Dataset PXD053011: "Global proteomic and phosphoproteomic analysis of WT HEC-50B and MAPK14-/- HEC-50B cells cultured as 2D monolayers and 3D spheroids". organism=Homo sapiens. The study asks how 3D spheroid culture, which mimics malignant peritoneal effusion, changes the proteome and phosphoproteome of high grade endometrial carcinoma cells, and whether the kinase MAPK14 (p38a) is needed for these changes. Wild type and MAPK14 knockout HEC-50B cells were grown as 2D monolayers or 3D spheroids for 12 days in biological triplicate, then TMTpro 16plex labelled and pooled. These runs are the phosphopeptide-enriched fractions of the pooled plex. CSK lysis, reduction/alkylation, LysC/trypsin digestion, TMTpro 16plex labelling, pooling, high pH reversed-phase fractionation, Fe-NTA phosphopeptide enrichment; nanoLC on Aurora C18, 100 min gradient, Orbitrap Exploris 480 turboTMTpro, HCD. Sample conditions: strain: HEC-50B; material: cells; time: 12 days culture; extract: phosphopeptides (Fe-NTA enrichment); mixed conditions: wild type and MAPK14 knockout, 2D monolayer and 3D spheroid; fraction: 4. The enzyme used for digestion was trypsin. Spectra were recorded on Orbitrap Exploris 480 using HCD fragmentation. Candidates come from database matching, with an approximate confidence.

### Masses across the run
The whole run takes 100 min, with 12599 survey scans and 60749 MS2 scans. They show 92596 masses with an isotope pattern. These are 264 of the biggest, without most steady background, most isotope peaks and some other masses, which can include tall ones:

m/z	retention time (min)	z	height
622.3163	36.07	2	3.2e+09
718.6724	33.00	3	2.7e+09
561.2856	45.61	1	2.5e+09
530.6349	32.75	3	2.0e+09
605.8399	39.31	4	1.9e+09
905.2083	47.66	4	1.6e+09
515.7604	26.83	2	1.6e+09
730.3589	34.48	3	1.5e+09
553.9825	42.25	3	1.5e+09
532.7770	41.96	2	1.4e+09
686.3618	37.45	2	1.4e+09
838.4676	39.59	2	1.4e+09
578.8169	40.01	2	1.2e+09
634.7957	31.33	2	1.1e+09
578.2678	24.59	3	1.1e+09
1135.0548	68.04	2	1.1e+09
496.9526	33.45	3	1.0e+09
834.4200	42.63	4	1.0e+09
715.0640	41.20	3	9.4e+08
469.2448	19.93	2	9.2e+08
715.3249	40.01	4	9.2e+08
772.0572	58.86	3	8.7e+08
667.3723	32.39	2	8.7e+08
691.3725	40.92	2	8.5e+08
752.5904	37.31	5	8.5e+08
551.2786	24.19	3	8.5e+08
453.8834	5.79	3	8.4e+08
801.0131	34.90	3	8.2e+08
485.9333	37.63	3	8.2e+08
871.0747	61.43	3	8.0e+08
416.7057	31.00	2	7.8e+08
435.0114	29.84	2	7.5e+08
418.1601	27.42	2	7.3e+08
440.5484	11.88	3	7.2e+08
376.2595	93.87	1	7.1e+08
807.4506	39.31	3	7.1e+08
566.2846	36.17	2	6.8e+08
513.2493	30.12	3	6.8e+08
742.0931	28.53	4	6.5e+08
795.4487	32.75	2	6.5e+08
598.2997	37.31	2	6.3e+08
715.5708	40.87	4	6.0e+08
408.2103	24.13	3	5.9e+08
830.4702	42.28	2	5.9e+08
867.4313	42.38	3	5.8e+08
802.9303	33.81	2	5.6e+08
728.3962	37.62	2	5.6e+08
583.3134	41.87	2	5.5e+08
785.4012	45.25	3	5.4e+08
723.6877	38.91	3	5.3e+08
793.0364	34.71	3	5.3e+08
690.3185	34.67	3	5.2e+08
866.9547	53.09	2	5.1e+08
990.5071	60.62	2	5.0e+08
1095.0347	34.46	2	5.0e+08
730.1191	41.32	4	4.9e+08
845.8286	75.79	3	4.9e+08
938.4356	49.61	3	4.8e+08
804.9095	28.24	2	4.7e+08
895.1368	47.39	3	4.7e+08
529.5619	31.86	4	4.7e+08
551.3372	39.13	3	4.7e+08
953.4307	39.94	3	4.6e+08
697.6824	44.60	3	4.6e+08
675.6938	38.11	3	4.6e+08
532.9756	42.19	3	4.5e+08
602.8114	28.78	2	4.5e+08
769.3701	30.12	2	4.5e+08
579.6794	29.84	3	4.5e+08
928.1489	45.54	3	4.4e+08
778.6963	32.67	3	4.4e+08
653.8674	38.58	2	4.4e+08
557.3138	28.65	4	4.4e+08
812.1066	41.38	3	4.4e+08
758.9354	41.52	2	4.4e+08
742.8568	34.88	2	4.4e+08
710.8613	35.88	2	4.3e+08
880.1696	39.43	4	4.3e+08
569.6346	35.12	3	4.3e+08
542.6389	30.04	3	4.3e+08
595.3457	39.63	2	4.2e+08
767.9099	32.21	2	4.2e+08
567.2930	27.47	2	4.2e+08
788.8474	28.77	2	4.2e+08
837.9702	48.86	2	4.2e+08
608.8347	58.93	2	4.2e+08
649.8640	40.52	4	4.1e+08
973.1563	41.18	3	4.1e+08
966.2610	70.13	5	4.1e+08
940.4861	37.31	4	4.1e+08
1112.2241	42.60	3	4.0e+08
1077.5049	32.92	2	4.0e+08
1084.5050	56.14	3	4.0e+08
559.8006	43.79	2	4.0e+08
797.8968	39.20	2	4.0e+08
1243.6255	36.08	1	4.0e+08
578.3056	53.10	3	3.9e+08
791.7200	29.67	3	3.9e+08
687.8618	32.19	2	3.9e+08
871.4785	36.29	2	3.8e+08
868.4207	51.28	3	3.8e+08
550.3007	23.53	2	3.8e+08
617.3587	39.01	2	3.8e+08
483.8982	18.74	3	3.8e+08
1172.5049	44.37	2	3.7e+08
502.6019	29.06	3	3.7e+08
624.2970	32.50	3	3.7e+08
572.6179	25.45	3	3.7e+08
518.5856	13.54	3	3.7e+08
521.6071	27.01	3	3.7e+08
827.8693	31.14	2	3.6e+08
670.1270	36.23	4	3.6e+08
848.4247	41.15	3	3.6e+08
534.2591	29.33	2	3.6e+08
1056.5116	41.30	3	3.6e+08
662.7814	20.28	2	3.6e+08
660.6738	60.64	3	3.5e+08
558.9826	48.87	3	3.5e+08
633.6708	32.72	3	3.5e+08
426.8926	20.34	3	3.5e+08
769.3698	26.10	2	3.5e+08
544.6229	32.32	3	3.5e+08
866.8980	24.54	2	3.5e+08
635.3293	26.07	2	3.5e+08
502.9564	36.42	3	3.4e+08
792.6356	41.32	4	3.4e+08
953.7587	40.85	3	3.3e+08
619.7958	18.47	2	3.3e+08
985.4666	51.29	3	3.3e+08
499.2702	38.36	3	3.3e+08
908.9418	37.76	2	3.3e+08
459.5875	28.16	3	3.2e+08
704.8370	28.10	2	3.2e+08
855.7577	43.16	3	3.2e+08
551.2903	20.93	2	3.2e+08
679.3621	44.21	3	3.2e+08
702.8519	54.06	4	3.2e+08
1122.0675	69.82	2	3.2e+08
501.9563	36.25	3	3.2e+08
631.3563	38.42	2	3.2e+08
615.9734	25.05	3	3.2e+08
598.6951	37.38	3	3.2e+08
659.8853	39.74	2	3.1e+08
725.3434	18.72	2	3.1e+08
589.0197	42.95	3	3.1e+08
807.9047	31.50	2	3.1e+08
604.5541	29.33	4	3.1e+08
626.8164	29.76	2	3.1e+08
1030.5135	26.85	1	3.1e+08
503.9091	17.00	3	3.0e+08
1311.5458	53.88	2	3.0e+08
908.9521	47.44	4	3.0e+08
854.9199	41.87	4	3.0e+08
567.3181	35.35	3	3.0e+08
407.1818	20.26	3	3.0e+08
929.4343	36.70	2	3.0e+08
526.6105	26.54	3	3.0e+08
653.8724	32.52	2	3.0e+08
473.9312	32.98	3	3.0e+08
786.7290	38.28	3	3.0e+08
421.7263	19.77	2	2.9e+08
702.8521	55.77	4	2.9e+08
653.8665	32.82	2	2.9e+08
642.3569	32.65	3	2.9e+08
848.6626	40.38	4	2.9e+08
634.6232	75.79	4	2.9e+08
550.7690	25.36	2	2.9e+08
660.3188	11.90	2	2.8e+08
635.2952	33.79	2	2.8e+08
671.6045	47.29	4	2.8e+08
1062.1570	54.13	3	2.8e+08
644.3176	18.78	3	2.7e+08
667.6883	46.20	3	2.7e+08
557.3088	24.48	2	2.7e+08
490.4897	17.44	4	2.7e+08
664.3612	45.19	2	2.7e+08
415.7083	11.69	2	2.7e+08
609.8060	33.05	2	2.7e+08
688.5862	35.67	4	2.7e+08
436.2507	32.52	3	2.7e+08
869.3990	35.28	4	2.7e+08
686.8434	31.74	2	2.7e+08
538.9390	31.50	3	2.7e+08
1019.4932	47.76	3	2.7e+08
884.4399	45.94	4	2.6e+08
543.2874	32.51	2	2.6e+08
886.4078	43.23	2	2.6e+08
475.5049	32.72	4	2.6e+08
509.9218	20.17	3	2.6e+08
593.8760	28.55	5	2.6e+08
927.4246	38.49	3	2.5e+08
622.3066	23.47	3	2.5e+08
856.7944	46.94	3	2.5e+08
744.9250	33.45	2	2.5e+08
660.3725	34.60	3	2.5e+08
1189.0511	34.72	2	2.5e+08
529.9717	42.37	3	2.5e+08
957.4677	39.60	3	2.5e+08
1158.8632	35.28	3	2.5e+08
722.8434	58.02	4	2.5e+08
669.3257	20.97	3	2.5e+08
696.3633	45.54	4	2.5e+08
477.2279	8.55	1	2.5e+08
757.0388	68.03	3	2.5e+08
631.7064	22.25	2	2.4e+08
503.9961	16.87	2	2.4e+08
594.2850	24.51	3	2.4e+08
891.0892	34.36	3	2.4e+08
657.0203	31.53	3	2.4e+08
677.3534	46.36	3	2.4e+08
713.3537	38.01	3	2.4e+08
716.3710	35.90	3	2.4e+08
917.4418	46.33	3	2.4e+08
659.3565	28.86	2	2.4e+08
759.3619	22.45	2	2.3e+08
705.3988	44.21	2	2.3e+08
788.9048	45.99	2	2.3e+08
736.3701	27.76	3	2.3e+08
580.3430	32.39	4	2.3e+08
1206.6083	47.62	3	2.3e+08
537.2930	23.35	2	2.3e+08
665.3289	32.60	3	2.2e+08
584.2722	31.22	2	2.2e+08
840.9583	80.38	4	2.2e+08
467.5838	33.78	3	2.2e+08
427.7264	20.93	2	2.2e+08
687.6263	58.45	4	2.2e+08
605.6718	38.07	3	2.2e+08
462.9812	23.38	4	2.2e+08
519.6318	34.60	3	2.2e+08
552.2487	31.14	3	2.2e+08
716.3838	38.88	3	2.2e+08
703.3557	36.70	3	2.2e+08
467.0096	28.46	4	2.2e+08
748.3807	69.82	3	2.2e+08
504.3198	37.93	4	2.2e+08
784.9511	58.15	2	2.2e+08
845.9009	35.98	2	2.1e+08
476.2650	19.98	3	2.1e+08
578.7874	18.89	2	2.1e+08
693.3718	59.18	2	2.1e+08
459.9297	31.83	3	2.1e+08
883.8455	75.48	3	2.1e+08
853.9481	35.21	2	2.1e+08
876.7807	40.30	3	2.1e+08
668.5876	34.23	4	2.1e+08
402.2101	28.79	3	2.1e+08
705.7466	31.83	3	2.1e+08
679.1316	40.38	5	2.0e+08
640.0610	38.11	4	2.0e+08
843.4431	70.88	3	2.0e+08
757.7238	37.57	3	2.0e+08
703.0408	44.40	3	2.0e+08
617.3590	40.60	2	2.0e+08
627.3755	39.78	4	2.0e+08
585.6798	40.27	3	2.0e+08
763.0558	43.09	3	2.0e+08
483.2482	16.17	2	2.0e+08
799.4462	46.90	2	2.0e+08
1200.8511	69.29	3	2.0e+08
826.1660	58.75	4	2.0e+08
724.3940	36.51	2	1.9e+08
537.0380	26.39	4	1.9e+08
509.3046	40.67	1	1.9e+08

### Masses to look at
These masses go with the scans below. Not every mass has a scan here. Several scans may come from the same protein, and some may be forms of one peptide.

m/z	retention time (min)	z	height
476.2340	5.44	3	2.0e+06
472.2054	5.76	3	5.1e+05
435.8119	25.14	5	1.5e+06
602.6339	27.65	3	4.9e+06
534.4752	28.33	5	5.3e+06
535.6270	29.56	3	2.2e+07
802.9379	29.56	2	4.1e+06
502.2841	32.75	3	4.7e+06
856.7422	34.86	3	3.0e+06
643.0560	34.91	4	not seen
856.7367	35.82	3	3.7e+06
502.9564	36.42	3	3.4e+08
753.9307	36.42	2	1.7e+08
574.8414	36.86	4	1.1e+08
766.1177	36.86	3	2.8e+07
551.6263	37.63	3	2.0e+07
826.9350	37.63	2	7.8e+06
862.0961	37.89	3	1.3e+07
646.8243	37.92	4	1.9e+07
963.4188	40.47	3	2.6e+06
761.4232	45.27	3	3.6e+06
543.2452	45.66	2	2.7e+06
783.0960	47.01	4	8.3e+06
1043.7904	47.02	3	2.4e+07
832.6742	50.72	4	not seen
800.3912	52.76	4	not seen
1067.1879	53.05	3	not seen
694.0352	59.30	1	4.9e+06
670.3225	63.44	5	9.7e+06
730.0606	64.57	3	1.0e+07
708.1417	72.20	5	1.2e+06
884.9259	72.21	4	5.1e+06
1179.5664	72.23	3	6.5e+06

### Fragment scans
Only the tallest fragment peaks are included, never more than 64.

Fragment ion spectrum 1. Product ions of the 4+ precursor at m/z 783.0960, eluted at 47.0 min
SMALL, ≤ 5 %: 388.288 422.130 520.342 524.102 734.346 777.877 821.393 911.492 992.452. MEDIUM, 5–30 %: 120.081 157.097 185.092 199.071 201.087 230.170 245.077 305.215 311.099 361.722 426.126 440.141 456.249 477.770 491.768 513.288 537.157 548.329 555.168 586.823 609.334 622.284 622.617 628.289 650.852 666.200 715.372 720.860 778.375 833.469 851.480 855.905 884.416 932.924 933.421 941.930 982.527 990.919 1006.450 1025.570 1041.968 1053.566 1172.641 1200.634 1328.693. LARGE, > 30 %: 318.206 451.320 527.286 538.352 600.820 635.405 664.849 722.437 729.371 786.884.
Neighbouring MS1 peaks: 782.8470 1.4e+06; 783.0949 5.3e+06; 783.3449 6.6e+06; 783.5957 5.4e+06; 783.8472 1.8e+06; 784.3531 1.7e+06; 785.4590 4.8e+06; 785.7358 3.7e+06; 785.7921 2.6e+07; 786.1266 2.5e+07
Proposed sequence: (+304.21)-RTEGYAAFQEDS(+79.97)S(+79.97)GDEAESPSK(+304.21) (0.99)
Ion assignments: 451.320 (y1 +K(+304.21)), 538.352 (y2 +S), 635.405 (y3 +P), 318.206 (y3++), 722.437 (y4 +S), 361.722 (y4++), 851.480 (y5 +E), 911.492 (b5), 456.249 (b5++), 982.527 (b6 +A), 491.768 (b6++), 1053.566 (b7 +A), 527.286 (b7++), 1200.634 (b8 +F), 600.820 (b8++), 1328.693 (b9 +Q), 664.849 (b9++), 729.371 (b10++ +E), 786.884 (b11++ +D), 520.342 (y2-H2O), 833.469 (y5-H2O), 720.860 (b10-NH3++), 777.877 (b11-H2O++), 778.375 (b11-NH3++), 821.393 (b12-H3PO4++), 990.919 (b15-H3PO4++), 1025.570 (a7), 1172.641 (a8), 157.097 (SP-CO internal), 185.092 (SP internal), 201.087 (EA internal), 245.077 (ED internal), 120.081 (F immonium), 305.215 (whole tag)

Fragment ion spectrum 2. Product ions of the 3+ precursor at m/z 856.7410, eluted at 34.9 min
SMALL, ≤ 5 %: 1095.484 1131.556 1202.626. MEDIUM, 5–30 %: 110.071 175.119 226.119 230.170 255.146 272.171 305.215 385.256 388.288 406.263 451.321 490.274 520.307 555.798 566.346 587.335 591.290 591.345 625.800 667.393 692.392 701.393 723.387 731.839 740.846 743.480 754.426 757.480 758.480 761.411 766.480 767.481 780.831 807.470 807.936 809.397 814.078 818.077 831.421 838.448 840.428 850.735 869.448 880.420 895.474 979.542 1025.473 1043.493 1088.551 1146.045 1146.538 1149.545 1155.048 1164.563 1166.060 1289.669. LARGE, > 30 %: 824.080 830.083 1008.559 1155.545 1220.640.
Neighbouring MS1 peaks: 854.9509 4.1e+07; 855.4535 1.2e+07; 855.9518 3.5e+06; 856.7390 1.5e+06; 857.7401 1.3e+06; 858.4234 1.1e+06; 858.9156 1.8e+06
Proposed sequence: (+304.21)-TNSSDSERS(+79.97)PDLGHSTQIPR (0.99)
Ion assignments: 175.119 (y1 +R), 272.171 (y2 +P), 385.256 (y3 +I), 701.393 (y6 +STQ), 838.448 (y7 +H), 895.474 (y8 +G), 1008.559 (y9 +L), 1220.640 (y11 +PD), 406.263 (b1 +(+304.21)-T), 520.307 (b2 +N), 809.397 (b5 +SSD), 1025.473 (b7 +SE), 591.290 (b8++ +R), 780.831 (b11++ +S(+79.97)PD), 255.146 (y2-NH3), 1202.626 (y11-H2O), 1289.669 (y12-H3PO4), 723.387 (y13-H3PO4++), 831.421 (y15-H3PO4++), 625.800 (b9-H3PO4++), 731.839 (b11-H3PO4++), 1043.493 (b17-H3PO4++), 824.080 (precursor-H3PO4+++), 850.735 (precursor-H2O+++), 110.071 (H immonium), 305.215 (whole tag)

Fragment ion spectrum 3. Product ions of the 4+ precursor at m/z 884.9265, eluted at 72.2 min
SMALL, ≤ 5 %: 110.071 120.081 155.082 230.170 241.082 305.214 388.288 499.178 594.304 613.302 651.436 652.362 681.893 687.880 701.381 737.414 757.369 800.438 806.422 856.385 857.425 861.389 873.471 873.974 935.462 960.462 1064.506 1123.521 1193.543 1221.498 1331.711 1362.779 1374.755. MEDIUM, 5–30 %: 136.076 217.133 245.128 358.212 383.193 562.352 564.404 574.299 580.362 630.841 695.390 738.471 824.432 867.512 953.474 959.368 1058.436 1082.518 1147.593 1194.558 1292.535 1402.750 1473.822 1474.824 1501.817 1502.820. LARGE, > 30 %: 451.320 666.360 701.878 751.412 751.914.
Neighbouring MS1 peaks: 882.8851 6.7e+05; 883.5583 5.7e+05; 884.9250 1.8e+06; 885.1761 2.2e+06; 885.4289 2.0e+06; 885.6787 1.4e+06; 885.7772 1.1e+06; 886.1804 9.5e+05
Proposed sequence: (+304.21)-IRAEEEDLAAVPFLAS(+79.97)DNEEEEDEK(+304.21) (0.99)
Ion assignments: 451.320 (y1 +K(+304.21)), 580.362 (y2 +E), 695.390 (y3 +D), 824.432 (y4 +E), 953.474 (y5 +E), 1082.518 (y6 +E), 1147.593 (b7), 574.299 (b7++), 630.841 (b8++ +L), 1331.711 (b9 +A), 666.360 (b9++), 1402.750 (b10 +A), 701.878 (b10++), 1501.817 (b11 +V), 751.412 (b11++), 873.471 (b13++ +PF), 562.352 (y2-H2O), 806.422 (y4-H2O), 935.462 (y5-H2O), 1064.506 (y6-H2O), 1193.543 (y7-H2O), 1374.755 (a10), 1473.822 (a11), 217.133 (PF-CO internal), 245.128 (PF internal), 358.212 (PFL internal), 120.081 (F immonium), 305.214 (whole tag), 751.914 (b11++ 13C), 873.974 (b13++ 13C), 1474.824 (a11 13C), 1502.820 (b11 13C)

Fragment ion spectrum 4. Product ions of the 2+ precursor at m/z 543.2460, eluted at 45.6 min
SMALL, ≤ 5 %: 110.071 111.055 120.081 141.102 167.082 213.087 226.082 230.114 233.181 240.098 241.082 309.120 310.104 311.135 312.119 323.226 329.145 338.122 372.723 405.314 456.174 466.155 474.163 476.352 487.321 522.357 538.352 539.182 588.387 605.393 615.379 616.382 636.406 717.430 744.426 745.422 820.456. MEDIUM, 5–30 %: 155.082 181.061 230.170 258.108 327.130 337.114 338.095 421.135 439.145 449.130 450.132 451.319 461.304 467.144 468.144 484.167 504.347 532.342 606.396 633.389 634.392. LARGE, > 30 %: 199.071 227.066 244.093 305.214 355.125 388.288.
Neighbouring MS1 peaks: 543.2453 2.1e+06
Proposed sequence: no peptide assigned

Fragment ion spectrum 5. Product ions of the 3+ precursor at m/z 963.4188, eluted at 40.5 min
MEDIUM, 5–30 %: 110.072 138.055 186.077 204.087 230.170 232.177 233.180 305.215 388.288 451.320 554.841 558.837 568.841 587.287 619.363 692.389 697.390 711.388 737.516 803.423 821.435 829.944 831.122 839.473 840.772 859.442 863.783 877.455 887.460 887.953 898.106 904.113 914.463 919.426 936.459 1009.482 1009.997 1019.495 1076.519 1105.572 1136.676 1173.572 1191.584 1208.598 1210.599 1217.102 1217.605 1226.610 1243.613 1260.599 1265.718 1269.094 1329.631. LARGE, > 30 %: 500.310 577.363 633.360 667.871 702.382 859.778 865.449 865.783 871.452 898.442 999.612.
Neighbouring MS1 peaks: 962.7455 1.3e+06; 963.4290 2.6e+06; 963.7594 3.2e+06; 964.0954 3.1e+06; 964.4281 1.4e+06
Proposed sequence: (+304.21)-K(+304.21)FDHES(+79.97)S(+79.97)PGTDEDK(+304.21)S(+79.97)G (0.80) or (+304.21)-K(+304.21)FDHES(+79.97)SPGT(+79.97)DEDK(+304.21)S(+79.97)G (0.10)
The doubt is over which residue is modified.
Ion assignments for the leading candidate: 737.516 (b1 +(+304.21)-K(+304.21)), 999.612 (b3 +FD), 500.310 (b3++), 1136.676 (b4 +H), 568.841 (b4++), 1265.718 (b5 +E), 633.360 (b5++), 577.363 (y3-H3PO4), 692.389 (y4-H3PO4), 821.435 (y5-H3PO4), 936.459 (y6-H3PO4), 1191.584 (y9-H3PO4), 667.871 (b6-H3PO4++), 110.072 (H immonium), 305.215 (whole tag)

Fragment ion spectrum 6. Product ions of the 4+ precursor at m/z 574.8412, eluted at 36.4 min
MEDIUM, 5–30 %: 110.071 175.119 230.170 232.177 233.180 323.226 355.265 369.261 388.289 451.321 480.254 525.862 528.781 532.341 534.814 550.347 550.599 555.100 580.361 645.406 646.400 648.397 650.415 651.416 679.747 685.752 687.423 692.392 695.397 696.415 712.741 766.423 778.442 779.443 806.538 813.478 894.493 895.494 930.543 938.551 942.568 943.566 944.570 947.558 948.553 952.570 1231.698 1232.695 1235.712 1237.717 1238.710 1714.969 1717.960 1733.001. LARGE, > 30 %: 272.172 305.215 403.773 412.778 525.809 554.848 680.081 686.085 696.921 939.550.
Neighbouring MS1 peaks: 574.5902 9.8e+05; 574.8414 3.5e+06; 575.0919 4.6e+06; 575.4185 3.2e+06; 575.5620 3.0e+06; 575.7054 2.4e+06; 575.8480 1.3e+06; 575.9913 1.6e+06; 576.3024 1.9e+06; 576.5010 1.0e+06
Proposed sequence: (+304.21)-K(+304.21)S(+79.97)PPK(+304.21)ADEK(+304.21) (0.99)
Ion assignments: 451.321 (y1 +K(+304.21)), 580.361 (y2 +E), 695.397 (y3 +D), 766.423 (y4 +A), 648.397 (y6++ +PK(+304.21)), 696.921 (y7++ +P), 369.261 (b1++ +(+304.21)-K(+304.21)), 806.538 (b2-H3PO4), 403.773 (b2-H3PO4++), 550.347 (precursor-H3PO4++++), 813.478 (PPK(+304.21)AD internal), 305.215 (whole tag), 550.599 (precursor-H3PO4++++ 13C)

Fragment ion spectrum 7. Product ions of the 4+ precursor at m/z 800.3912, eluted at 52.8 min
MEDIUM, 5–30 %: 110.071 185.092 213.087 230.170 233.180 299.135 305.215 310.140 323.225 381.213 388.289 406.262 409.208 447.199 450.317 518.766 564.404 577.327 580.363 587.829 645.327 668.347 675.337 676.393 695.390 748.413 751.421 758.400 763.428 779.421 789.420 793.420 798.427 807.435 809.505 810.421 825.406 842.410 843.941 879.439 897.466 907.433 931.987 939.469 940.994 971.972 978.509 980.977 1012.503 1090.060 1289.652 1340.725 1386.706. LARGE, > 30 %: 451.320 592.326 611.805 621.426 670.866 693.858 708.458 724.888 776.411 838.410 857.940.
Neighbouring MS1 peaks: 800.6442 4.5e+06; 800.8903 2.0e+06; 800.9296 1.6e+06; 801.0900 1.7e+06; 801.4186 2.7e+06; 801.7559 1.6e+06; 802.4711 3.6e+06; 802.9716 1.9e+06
Proposed sequence: (+304.21)-TGEPSPPHDILHEPPDVVS(+79.97)DDEK(+304.21) (0.99)
Ion assignments: 451.320 (y1 +K(+304.21)), 580.363 (y2 +E), 695.390 (y3 +D), 810.421 (y4 +D), 406.262 (b1 +(+304.21)-T), 592.326 (b3 +GE), 776.411 (b5 +PS), 611.805 (b9++), 668.347 (b10++ +I), 724.888 (b11++ +L), 793.420 (b12++ +H), 857.940 (b13++ +E), 1012.503 (b16++ +PPD), 675.337 (b16+++), 879.439 (y5-H3PO4), 978.509 (y6-H3PO4), 1289.652 (y9-H3PO4), 645.327 (y9-H3PO4++), 1386.706 (y10-H3PO4), 693.858 (y10-H3PO4++), 758.400 (b5-H2O), 897.466 (b14-H2O++), 748.413 (a5), 185.092 (PS internal), 213.087 (PD internal), 310.140 (PPD internal), 409.208 (PPDV internal), 447.199 (PPHD internal), 110.071 (H immonium), 305.215 (whole tag)

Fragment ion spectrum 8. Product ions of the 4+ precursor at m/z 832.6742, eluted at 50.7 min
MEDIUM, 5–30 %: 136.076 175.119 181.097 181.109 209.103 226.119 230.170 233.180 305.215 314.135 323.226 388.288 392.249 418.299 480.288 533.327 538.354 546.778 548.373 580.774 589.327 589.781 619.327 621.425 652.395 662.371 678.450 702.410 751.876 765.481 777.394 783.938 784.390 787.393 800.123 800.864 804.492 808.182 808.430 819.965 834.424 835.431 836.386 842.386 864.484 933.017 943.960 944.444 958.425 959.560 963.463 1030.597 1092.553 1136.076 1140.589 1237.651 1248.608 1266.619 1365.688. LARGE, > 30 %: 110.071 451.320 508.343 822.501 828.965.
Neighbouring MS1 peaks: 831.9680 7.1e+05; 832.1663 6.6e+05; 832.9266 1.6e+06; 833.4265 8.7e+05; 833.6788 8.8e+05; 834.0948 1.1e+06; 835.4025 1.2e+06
Proposed sequence: (+304.21)-SQS(+79.97)LSSTDSSVHAPSEITVAHGSGLGK(+304.21) (0.60) or (+304.21)-SQSLS(+79.97)STDSSVHAPSEITVAHGSGLGK(+304.21) (0.15) or (+304.21)-S(+79.97)QSLSSTDSSVHAPSEITVAHGSGLGK(+304.21) (0.10) or (+304.21)-SQSLSS(+79.97)TDSSVHAPSEITVAHGSGLGK(+304.21) (0.05)
The doubt is over which residue is modified.
Ion assignments for the leading candidate: 451.320 (y1 +K(+304.21)), 508.343 (y2 +G), 621.425 (y3 +L), 678.450 (y4 +G), 765.481 (y5 +S), 822.501 (y6 +G), 959.560 (y7 +H), 480.288 (y7++), 1030.597 (y8 +A), 828.965 (y14++), 864.484 (y15++ +A), 933.017 (y16++ +H), 392.249 (b1 +(+304.21)-S), 800.864 (b12++), 836.386 (b13++ +A), 804.492 (y6-H2O), 819.965 (y14-H2O++), 589.327 (b3-H3PO4), 702.410 (b4-H3PO4), 1092.553 (b8-H3PO4), 1266.619 (b10-H3PO4), 1365.688 (b11-H3PO4), 751.876 (b12-H3PO4++), 787.393 (b13-H3PO4++), 943.960 (b16-H3PO4++), 1136.076 (b20-H3PO4++), 808.182 (precursor-H3PO4++++), 181.109 (HA-CO internal), 209.103 (HA internal), 314.135 (PSE internal), 110.071 (H immonium), 305.215 (whole tag), 808.430 (precursor-H3PO4++++ 13C)

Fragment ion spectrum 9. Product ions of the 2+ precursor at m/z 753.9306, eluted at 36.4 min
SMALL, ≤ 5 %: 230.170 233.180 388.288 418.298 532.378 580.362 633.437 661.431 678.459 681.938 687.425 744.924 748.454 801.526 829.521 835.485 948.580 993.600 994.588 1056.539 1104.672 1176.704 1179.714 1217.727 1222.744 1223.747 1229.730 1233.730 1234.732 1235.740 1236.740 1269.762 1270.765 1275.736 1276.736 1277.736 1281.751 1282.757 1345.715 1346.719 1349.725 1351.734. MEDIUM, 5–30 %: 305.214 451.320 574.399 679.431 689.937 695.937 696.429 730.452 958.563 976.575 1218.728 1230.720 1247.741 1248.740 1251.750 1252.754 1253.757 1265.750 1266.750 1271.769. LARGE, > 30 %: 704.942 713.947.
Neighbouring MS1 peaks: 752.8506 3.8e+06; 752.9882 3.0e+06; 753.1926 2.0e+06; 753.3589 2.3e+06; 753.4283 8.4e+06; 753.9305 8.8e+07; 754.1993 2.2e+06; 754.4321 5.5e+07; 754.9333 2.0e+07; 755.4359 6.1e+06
Proposed sequence: (+304.21)-IRSS(+79.97)VEK(+304.21) (0.95)
Ion assignments: 451.320 (y1 +K(+304.21)), 580.362 (y2 +E), 679.431 (y3 +V), 418.298 (b1 +(+304.21)-I), 574.399 (b2 +R), 661.431 (b3 +S), 1056.539 (b6 +S(+79.97)VE), 748.454 (y4-H3PO4), 835.485 (y5-H3PO4), 730.452 (b4-H3PO4), 829.521 (b5-H3PO4), 958.563 (b6-H3PO4), 633.437 (a3), 704.942 (precursor-H3PO4++), 744.924 (precursor-H2O++), 305.214 (whole tag)

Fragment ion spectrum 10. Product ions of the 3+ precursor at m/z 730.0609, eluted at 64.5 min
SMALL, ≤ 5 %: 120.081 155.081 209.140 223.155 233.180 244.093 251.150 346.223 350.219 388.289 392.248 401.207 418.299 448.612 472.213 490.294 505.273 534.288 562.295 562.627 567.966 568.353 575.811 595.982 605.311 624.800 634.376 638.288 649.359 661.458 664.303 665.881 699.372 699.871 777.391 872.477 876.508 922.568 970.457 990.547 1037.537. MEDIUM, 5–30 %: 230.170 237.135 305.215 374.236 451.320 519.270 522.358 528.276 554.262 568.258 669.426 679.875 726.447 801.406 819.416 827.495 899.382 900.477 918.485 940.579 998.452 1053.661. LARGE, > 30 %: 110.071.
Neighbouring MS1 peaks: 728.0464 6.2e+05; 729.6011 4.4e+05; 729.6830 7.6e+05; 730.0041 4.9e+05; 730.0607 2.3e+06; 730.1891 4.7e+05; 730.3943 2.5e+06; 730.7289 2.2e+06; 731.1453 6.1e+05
Proposed sequence: (+304.21)-S(+79.97)PSAGDVHILTGFAK(+304.21) (0.98)
Ion assignments: 451.320 (y1 +K(+304.21)), 522.358 (y2 +A), 669.426 (y3 +F), 726.447 (y4 +G), 827.495 (y5 +T), 940.579 (y6 +L), 1053.661 (y7 +I), 472.213 (b1 +(+304.21)-S(+79.97)), 899.382 (b6), 998.452 (b7 +V), 568.258 (b8++ +H), 624.800 (b9++ +I), 922.568 (y6-H2O), 638.288 (b3-H2O), 801.406 (b6-H3PO4), 900.477 (b7-H3PO4), 1037.537 (b8-H3PO4), 519.270 (b8-H3PO4++), 575.811 (b9-H3PO4++), 970.457 (a7), 209.140 (VH-CO internal), 223.155 (HI-CO internal), 237.135 (VH internal), 244.093 (AGD internal), 251.150 (HI internal), 350.219 (VHI internal), 110.071 (H immonium), 120.081 (F immonium), 305.215 (whole tag)

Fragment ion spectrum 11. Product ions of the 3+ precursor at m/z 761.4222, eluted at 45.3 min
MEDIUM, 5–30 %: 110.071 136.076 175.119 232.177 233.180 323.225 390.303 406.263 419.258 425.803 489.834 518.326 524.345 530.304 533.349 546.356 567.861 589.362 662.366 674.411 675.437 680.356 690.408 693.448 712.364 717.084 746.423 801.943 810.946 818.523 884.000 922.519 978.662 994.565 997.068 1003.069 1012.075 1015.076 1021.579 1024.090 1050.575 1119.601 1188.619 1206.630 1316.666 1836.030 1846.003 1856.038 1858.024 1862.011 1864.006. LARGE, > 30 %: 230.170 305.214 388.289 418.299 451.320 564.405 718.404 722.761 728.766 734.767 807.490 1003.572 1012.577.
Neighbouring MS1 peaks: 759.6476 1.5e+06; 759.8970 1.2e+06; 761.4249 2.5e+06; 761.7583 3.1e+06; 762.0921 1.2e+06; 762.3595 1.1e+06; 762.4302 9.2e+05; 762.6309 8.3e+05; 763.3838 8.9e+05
Proposed sequence: (+304.21)-IK(+304.21)QSS(+79.97)QDNELK(+304.21) (0.85) or (+304.21)-IK(+304.21)QS(+79.97)SQDNELK(+304.21) (0.15)
The doubt is over which residue is modified.
Ion assignments for the leading candidate: 451.320 (y1 +K(+304.21)), 564.405 (y2 +L), 693.448 (y3 +E), 807.490 (y4 +N), 922.519 (y5 +D), 1050.575 (y6 +Q), 418.299 (b1 +(+304.21)-I), 425.803 (b2++ +K(+304.21)), 978.662 (b3 +Q), 489.834 (b3++), 533.349 (b4++ +S), 675.437 (y3-H2O), 1119.601 (y7-H3PO4), 1206.630 (y8-H3PO4), 884.000 (y10-H3PO4++), 524.345 (b4-H2O++), 567.861 (b5-H3PO4++), 746.423 (b8-H3PO4++), 810.946 (b9-H3PO4++), 390.303 (a1), 728.766 (precursor-H3PO4+++), 305.214 (whole tag)

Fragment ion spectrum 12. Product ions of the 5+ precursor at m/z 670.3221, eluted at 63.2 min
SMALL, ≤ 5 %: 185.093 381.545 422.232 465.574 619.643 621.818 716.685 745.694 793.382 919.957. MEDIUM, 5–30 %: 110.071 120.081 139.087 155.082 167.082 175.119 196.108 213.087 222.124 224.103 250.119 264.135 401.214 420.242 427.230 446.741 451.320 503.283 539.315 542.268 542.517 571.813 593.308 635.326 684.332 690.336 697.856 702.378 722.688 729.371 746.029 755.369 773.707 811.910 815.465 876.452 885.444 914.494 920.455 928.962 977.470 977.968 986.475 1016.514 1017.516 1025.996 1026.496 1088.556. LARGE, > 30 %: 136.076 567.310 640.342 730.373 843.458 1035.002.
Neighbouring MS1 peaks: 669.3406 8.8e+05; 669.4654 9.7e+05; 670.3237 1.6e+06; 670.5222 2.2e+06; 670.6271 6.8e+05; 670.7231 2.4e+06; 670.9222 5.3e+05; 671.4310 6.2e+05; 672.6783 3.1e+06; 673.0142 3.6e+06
Proposed sequence: (+304.21)-DFYLATS(+79.97)PPDSFLDDHHLTRPHPER (0.80) or (+304.21)-DFYLATSPPDS(+79.97)FLDDHHLTRPHPER (0.10) or (+304.21)-DFYLAT(+79.97)SPPDSFLDDHHLTRPHPER (0.10)
The doubt is over which residue is modified.
Ion assignments for the leading candidate: 175.119 (y1 +R), 401.214 (y3 +PE), 635.326 (y5 +PH), 446.741 (y7++ +TR), 503.283 (y8++ +L), 571.813 (y9++ +H), 381.545 (y9+++), 640.342 (y10++ +H), 427.230 (y10+++), 697.856 (y11++ +D), 465.574 (y11+++), 755.369 (y12++ +D), 811.910 (y13++ +L), 885.444 (y14++ +F), 928.962 (y15++ +S), 619.643 (y15+++), 986.475 (y16++ +D), 1035.002 (y17++ +P), 690.336 (y17+++), 722.688 (y18+++ +P), 420.242 (b1 +(+304.21)-D), 567.310 (b2 +F), 730.373 (b3 +Y), 843.458 (b4 +L), 914.494 (b5 +A), 919.957 (y15-H2O++), 920.455 (y15-NH3++), 977.470 (y16-H2O++), 977.968 (y16-NH3++), 1025.996 (y17-H2O++), 1026.496 (y17-NH3++), 539.315 (a2), 702.378 (a3), 815.465 (a4), 185.093 (PD-CO internal), 213.087 (PD internal), 110.071 (H immonium), 120.081 (F immonium), 136.076 (Y immonium)

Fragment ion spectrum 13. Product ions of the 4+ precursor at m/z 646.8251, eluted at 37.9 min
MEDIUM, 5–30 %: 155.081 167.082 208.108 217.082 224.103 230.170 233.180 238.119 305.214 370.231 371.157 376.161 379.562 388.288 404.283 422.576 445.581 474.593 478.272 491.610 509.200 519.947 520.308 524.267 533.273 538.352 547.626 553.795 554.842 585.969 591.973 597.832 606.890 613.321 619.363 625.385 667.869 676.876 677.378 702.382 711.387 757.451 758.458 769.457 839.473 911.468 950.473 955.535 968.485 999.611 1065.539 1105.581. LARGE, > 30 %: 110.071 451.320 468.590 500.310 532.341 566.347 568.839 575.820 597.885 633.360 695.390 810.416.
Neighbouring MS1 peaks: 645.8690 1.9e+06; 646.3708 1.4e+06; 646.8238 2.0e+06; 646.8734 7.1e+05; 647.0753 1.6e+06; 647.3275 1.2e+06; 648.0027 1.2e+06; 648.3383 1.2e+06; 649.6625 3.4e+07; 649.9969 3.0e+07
Proposed sequence: (+304.21)-K(+304.21)FDHESS(+79.97)PGTDEDK(+304.21) (0.85) or (+304.21)-K(+304.21)FDHES(+79.97)SPGTDEDK(+304.21) (0.15)
The doubt is over which residue is modified.
Ion assignments for the leading candidate: 451.320 (y1 +K(+304.21)), 566.347 (y2 +D), 695.390 (y3 +E), 810.416 (y4 +D), 911.468 (y5 +T), 968.485 (y6 +G), 1065.539 (y7 +P), 533.273 (y7++), 999.611 (b3 +(+304.21)-K(+304.21)FD), 500.310 (b3++), 568.839 (b4++ +H), 379.562 (b4+++), 633.360 (b5++ +E), 422.576 (b5+++), 676.876 (b6++ +S), 677.378 (y3-H2O), 950.473 (y6-H2O), 524.267 (y7-H2O++), 667.869 (b6-H2O++), 711.387 (b7-H3PO4++), 155.081 (PG internal), 217.082 (ES internal), 371.157 (PGTD internal), 110.071 (H immonium), 305.214 (whole tag)

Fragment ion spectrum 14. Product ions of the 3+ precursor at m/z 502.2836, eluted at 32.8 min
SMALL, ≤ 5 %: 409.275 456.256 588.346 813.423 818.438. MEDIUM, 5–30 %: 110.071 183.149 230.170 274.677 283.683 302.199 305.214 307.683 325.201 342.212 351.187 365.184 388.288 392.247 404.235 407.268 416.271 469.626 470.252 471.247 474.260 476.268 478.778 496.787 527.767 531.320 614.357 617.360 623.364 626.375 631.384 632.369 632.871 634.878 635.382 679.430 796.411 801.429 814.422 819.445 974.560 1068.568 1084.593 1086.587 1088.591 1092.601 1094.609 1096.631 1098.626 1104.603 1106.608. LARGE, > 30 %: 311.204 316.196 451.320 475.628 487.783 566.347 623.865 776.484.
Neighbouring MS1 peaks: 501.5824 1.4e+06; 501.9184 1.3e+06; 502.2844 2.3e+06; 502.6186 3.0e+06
Proposed sequence: (+304.21)-SRT(+79.97)PLDK(+304.21) (0.99)
Ion assignments: 451.320 (y1 +K(+304.21)), 566.347 (y2 +D), 679.430 (y3 +L), 776.484 (y4 +P), 392.247 (b1 +(+304.21)-S), 274.677 (b2++ +R), 365.184 (b3++ +T(+79.97)), 470.252 (b5++ +PL), 527.767 (b6++ +D), 531.320 (b2-NH3), 631.384 (b3-H3PO4), 316.196 (b3-H3PO4++), 478.778 (b6-H3PO4++), 469.626 (precursor-H3PO4+++), 305.214 (whole tag)

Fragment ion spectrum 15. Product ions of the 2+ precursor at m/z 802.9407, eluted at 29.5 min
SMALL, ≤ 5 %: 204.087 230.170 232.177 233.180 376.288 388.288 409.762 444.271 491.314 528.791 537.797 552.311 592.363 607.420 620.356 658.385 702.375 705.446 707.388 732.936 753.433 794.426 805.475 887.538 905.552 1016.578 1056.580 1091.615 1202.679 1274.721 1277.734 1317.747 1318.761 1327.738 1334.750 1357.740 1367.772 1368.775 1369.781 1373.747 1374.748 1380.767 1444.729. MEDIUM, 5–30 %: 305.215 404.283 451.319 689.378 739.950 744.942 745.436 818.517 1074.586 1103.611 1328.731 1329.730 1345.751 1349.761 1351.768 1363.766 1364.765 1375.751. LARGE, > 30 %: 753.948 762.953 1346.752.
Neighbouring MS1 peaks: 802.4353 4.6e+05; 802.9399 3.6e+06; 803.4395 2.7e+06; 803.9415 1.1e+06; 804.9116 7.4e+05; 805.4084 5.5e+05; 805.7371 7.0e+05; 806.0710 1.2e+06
Proposed sequence: (+304.21)-VSES(+79.97)PNRK(+304.21) (0.99)
Ion assignments: 451.319 (y1 +K(+304.21)), 607.420 (y2 +R), 818.517 (y4 +PN), 409.762 (y4++), 404.283 (b1 +(+304.21)-V), 491.314 (b2 +S), 620.356 (b3 +E), 887.538 (y5-H3PO4), 444.271 (y5-H3PO4++), 1016.578 (y6-H3PO4), 1103.611 (y7-H3PO4), 552.311 (y7-H3PO4++), 689.378 (b4-H3PO4), 1056.580 (b7-H3PO4), 528.791 (b7-H3PO4++), 376.288 (a1), 592.363 (a3), 753.948 (precursor-H3PO4++), 794.426 (precursor-NH3++), 305.215 (whole tag)

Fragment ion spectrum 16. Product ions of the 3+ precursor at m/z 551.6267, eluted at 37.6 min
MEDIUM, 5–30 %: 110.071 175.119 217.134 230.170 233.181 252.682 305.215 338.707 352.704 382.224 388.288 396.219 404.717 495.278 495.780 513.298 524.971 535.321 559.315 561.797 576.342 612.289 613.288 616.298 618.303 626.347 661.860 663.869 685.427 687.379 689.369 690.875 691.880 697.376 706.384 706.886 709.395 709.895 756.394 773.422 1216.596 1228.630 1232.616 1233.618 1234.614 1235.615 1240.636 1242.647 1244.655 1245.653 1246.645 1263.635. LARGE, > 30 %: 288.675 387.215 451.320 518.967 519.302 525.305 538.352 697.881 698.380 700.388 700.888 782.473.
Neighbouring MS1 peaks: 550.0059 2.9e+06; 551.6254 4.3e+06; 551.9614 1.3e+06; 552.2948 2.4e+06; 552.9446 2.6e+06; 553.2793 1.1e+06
Proposed sequence: (+304.21)-RDQS(+79.97)PFSK(+304.21) (0.95)
Ion assignments: 451.320 (y1 +K(+304.21)), 538.352 (y2 +S), 685.427 (y3 +F), 782.473 (y4 +P), 576.342 (b2 +(+304.21)-RD), 288.675 (b2++), 352.704 (b3++ +Q), 559.315 (b2-NH3), 687.379 (b3-NH3), 773.422 (b4-H3PO4), 387.215 (b4-H3PO4++), 518.967 (precursor-H3PO4+++), 305.215 (whole tag), 519.302 (precursor-H3PO4+++ 13C)

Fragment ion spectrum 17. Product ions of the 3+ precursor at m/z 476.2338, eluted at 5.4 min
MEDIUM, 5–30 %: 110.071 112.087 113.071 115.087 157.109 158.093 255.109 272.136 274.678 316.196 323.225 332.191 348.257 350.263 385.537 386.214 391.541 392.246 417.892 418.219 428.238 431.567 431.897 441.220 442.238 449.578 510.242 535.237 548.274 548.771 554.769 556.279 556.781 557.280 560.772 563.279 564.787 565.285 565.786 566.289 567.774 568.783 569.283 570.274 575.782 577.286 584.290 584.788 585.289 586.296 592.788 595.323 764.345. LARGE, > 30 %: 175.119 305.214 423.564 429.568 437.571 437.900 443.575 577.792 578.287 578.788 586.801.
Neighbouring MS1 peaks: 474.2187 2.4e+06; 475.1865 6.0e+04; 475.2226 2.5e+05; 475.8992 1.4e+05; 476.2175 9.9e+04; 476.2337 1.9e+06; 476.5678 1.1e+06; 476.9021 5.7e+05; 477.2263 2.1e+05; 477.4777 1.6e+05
Proposed sequence: (+304.21)-SRT(+79.97)HDRDR (0.90)
Ion assignments: 175.119 (y1 +R), 392.246 (b1 +(+304.21)-S), 274.678 (b2++ +R), 569.283 (b6++), 157.109 (y1-H2O), 158.093 (y1-NH3), 272.136 (y2-H2O), 428.238 (y3-H2O), 316.196 (b3-H3PO4++), 442.238 (b5-H3PO4++), 560.772 (b6-NH3++), 577.792 (b7-H3PO4++), 443.575 (precursor-H3PO4+++), 110.071 (H immonium), 112.087 (R-NH3 immonium), 305.214 (whole tag)

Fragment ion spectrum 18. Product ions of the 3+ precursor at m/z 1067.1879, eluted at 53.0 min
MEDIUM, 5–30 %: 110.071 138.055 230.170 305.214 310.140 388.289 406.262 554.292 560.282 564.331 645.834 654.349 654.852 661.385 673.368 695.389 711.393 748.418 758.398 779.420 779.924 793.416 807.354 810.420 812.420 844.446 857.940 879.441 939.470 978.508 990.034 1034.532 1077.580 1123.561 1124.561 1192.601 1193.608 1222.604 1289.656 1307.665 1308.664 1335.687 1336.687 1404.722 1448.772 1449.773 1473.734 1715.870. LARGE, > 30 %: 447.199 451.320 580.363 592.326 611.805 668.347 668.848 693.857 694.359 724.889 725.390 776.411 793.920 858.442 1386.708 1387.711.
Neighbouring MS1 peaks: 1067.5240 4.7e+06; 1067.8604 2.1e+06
Proposed sequence: (+304.21)-TGEPSPPHDILHEPPDVVS(+79.97)DDEK(+304.21) via the M+1 peak (0.99)
Ion assignments: 451.320 (y1 +K(+304.21)), 580.363 (y2 +E), 695.389 (y3 +D), 810.420 (y4 +D), 406.262 (b1 +(+304.21)-T), 592.326 (b3 +GE), 776.411 (b5 +PS), 554.292 (b8++ +PPH), 1222.604 (b9 +D), 611.805 (b9++), 1335.687 (b10 +I), 668.347 (b10++), 1448.772 (b11 +L), 724.889 (b11++), 793.416 (b12++ +H), 857.940 (b13++ +E), 879.441 (y5-H3PO4), 978.508 (y6-H3PO4), 1077.580 (y7-H3PO4), 1192.601 (y8-H3PO4), 1289.656 (y9-H3PO4), 1386.708 (y10-H3PO4), 693.857 (y10-H3PO4++), 758.398 (b5-H2O), 564.331 (a3), 748.418 (a5), 310.140 (PPD internal), 447.199 (PPHD internal), 560.282 (PPHDI internal), 673.368 (PPHDIL internal), 110.071 (H immonium), 305.214 (whole tag), 668.848 (b10++ 13C), 694.359 (y10-H3PO4++ 13C), 725.390 (b11++ 13C), 793.920 (b12++ 13C), 858.442 (b13++ 13C), 1193.608 (y8-H3PO4 13C), 1336.687 (b10 13C), 1387.711 (y10-H3PO4 13C), 1449.773 (b11 13C)

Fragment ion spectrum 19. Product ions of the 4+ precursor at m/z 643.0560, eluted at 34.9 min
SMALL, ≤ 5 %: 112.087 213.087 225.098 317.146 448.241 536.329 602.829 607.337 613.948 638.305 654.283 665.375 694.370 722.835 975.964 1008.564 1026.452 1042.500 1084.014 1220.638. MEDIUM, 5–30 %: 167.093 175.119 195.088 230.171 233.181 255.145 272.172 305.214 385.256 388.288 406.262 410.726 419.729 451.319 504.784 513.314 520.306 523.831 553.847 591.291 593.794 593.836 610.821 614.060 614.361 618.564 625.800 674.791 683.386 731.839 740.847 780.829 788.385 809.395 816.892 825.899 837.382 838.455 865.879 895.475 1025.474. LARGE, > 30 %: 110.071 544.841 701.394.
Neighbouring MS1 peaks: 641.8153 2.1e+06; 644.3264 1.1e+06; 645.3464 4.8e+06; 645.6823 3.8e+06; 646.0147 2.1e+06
Proposed sequence: (+304.21)-TNSSDSERS(+79.97)PDLGHSTQIPR via the M+1 peak (0.99)
Ion assignments: 175.119 (y1 +R), 272.172 (y2 +P), 385.256 (y3 +I), 513.314 (y4 +Q), 614.361 (y5 +T), 701.394 (y6 +S), 838.455 (y7 +H), 419.729 (y7++), 895.475 (y8 +G), 448.241 (y8++), 1008.564 (y9 +L), 504.784 (y9++), 1220.638 (y11 +PD), 610.821 (y11++), 406.262 (b1 +(+304.21)-T), 520.306 (b2 +N), 607.337 (b3 +S), 694.370 (b4 +S), 809.395 (b5 +D), 1025.474 (b7 +SE), 591.291 (b8++ +R), 674.791 (b9++ +S(+79.97)), 780.829 (b11++ +PD), 865.879 (b13++ +LG), 255.145 (y2-NH3), 683.386 (y6-H2O), 410.726 (y7-H2O++), 975.964 (y18-H3PO4++), 625.800 (b9-H3PO4++), 731.839 (b11-H3PO4++), 788.385 (b12-H3PO4++), 816.892 (b13-H3PO4++), 638.305 (precursor-H2O++++), 167.093 (GH-CO internal), 195.088 (GH internal), 213.087 (PD internal), 225.098 (HS internal), 317.146 (STQ internal), 110.071 (H immonium), 112.087 (R-NH3 immonium), 305.214 (whole tag)

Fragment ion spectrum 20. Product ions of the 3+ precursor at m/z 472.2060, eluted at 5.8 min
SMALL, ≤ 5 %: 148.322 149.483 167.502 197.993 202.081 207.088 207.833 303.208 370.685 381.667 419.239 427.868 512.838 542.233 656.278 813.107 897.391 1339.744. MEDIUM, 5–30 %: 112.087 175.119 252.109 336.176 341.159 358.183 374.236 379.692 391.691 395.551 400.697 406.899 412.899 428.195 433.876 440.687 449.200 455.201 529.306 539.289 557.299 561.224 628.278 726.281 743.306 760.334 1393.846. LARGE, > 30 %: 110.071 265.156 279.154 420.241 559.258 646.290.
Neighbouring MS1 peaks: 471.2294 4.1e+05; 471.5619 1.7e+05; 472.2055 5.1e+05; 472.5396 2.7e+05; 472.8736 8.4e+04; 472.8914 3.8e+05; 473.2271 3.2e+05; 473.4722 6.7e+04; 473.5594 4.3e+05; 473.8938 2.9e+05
Proposed sequence: (+304.21)-DHNSSNNS(+79.97)R (0.65)
Ion assignments: 175.119 (y1 +R), 420.241 (b1 +(+304.21)-D), 557.299 (b2 +H), 279.154 (b2++), 336.176 (b3++ +N), 379.692 (b4++ +S), 358.183 (y3-H3PO4), 559.258 (y5-H3PO4), 646.290 (y6-H3PO4), 760.334 (y7-H3PO4), 897.391 (y8-H3PO4), 449.200 (y8-H3PO4++), 539.289 (b2-H2O), 370.685 (b4-H2O++), 529.306 (a2), 202.081 (NS internal), 252.109 (HN internal), 110.071 (H immonium), 112.087 (R-NH3 immonium)

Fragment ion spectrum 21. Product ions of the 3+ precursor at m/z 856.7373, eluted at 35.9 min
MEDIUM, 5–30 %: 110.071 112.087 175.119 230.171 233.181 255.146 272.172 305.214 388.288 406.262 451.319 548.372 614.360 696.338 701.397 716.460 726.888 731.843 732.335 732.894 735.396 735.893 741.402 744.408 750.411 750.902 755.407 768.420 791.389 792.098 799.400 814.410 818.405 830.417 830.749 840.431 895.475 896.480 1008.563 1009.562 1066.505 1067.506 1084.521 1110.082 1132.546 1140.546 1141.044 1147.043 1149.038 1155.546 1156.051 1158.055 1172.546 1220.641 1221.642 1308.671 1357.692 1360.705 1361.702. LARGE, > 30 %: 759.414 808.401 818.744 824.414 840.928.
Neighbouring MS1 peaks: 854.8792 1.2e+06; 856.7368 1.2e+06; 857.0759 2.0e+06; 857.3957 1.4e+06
Proposed sequence: (+304.21)-TNS(+79.97)SDSERSPDLGHSTQIPR (0.45) or (+304.21)-TNSS(+79.97)DSERSPDLGHSTQIPR (0.40)
The doubt is over which residue is modified.
Ion assignments for the leading candidate: 175.119 (y1 +R), 272.172 (y2 +P), 614.360 (y5 +TQI), 701.397 (y6 +S), 895.475 (y8 +GH), 1008.563 (y9 +L), 1220.641 (y11 +PD), 840.431 (y15++), 406.262 (b1 +(+304.21)-T), 255.146 (y2-NH3), 791.389 (b5-H3PO4), 731.843 (b11-H3PO4++), 110.071 (H immonium), 112.087 (R-NH3 immonium), 305.214 (whole tag), 1009.562 (y9 13C), 1221.642 (y11 13C)

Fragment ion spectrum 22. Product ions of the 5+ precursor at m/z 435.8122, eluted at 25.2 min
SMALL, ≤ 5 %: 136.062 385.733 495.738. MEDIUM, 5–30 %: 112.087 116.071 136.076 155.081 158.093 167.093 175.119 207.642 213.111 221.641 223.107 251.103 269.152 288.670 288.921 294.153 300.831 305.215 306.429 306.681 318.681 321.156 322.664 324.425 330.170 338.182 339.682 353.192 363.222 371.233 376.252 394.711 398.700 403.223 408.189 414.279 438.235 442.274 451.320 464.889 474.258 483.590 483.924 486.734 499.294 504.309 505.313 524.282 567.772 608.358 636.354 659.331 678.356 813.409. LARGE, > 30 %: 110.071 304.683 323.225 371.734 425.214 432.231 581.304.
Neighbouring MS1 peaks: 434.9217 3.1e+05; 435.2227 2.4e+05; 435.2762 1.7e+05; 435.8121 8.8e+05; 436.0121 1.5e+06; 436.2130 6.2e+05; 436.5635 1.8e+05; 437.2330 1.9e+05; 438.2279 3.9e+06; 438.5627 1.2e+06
Proposed sequence: none found

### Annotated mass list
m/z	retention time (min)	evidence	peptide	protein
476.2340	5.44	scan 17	(+304.21)-SRT(+79.97)HDRDR	PPIG
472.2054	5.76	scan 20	(+304.21)-DHNSSNNS(+79.97)R (uncertain)	PPIG, if the peptide is right
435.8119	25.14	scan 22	unknown	-
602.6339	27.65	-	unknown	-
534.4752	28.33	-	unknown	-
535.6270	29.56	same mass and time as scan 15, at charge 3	(+304.21)-VSES(+79.97)PNRK(+304.21)	PPIG
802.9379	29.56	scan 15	(+304.21)-VSES(+79.97)PNRK(+304.21)	PPIG
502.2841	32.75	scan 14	(+304.21)-SRT(+79.97)PLDK(+304.21)	HERC2
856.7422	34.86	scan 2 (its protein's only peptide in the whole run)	(+304.21)-TNSSDSERS(+79.97)PDLGHSTQIPR	PACS1 (rests on one peptide)
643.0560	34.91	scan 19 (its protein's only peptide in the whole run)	(+304.21)-TNSSDSERS(+79.97)PDLGHSTQIPR via the M+1 peak	PACS1 (rests on one peptide)
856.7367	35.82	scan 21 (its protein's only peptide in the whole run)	(+304.21)-TNS(+79.97)SDSERSPDLGHSTQIPR (site uncertain)	PACS1 (rests on one peptide)
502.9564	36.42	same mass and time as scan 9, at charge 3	(+304.21)-IRSS(+79.97)VEK(+304.21)	PPIG
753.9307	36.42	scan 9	(+304.21)-IRSS(+79.97)VEK(+304.21)	PPIG
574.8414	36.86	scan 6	(+304.21)-K(+304.21)S(+79.97)PPK(+304.21)ADEK(+304.21)	PPIG
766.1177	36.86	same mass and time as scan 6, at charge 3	(+304.21)-K(+304.21)S(+79.97)PPK(+304.21)ADEK(+304.21)	PPIG
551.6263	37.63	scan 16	(+304.21)-RDQS(+79.97)PFSK(+304.21)	PPIG
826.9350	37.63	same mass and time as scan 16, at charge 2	(+304.21)-RDQS(+79.97)PFSK(+304.21)	PPIG
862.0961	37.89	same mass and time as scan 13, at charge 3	(+304.21)-K(+304.21)FDHESS(+79.97)PGTDEDK(+304.21) (site uncertain)	PPIG
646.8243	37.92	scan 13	(+304.21)-K(+304.21)FDHESS(+79.97)PGTDEDK(+304.21) (site uncertain)	PPIG
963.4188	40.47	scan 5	(+304.21)-K(+304.21)FDHES(+79.97)S(+79.97)PGTDEDK(+304.21)S(+79.97)G (site uncertain)	PPIG
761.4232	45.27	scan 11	(+304.21)-IK(+304.21)QSS(+79.97)QDNELK(+304.21) (site uncertain)	PPIG
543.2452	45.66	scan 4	unknown	-
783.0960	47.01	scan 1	(+304.21)-RTEGYAAFQEDS(+79.97)S(+79.97)GDEAESPSK(+304.21)	RALBP1
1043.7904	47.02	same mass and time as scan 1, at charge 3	(+304.21)-RTEGYAAFQEDS(+79.97)S(+79.97)GDEAESPSK(+304.21)	RALBP1
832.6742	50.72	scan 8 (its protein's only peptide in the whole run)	(+304.21)-SQS(+79.97)LSSTDSSVHAPSEITVAHGSGLGK(+304.21) (site uncertain)	INPP5F (rests on one peptide)
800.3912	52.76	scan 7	(+304.21)-TGEPSPPHDILHEPPDVVS(+79.97)DDEK(+304.21)	RALBP1
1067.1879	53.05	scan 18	(+304.21)-TGEPSPPHDILHEPPDVVS(+79.97)DDEK(+304.21) via the M+1 peak	RALBP1
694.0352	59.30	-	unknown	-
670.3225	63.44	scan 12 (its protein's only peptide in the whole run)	(+304.21)-DFYLATS(+79.97)PPDSFLDDHHLTRPHPER (site uncertain)	PRKAA1 (rests on one peptide)
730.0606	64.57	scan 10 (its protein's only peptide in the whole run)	(+304.21)-S(+79.97)PSAGDVHILTGFAK(+304.21)	INPP5F (rests on one peptide)
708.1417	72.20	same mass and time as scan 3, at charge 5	(+304.21)-IRAEEEDLAAVPFLAS(+79.97)DNEEEEDEK(+304.21)	HERC2
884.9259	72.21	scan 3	(+304.21)-IRAEEEDLAAVPFLAS(+79.97)DNEEEEDEK(+304.21)	HERC2
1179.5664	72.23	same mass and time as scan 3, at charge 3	(+304.21)-IRAEEEDLAAVPFLAS(+79.97)DNEEEEDEK(+304.21)	HERC2

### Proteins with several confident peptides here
- Scans 1, 7 and 18: 2 peptides of RalA-binding protein 1 (RALBP1, Q15311). These scans cover residues 44-66 and 81-102 of its 655 residues.
- Scans 3 and 14: 2 peptides of E3 ubiquitin-protein ligase HERC2 (HERC2, O95714). These scans cover residues 984-990 and 2913-2937 of its 4834 residues.
- Scans 5, 6, 9, 11, 13, 15, 16 and 17: 8 peptides of Peptidyl-prolyl cis-trans isomerase G (PPIG, Q13427). These scans cover residues 289-297, 412-419, 577-584, 684-702, 714-720 and 739-754 of its 754 residues. Scan 20 may belong here too.
- Scans 8 and 10: 2 peptides of Phosphatidylinositide phosphatase SAC2 (INPP5F, Q9Y2H2). These scans cover residues 905-931 and 940-954 of its 1132 residues.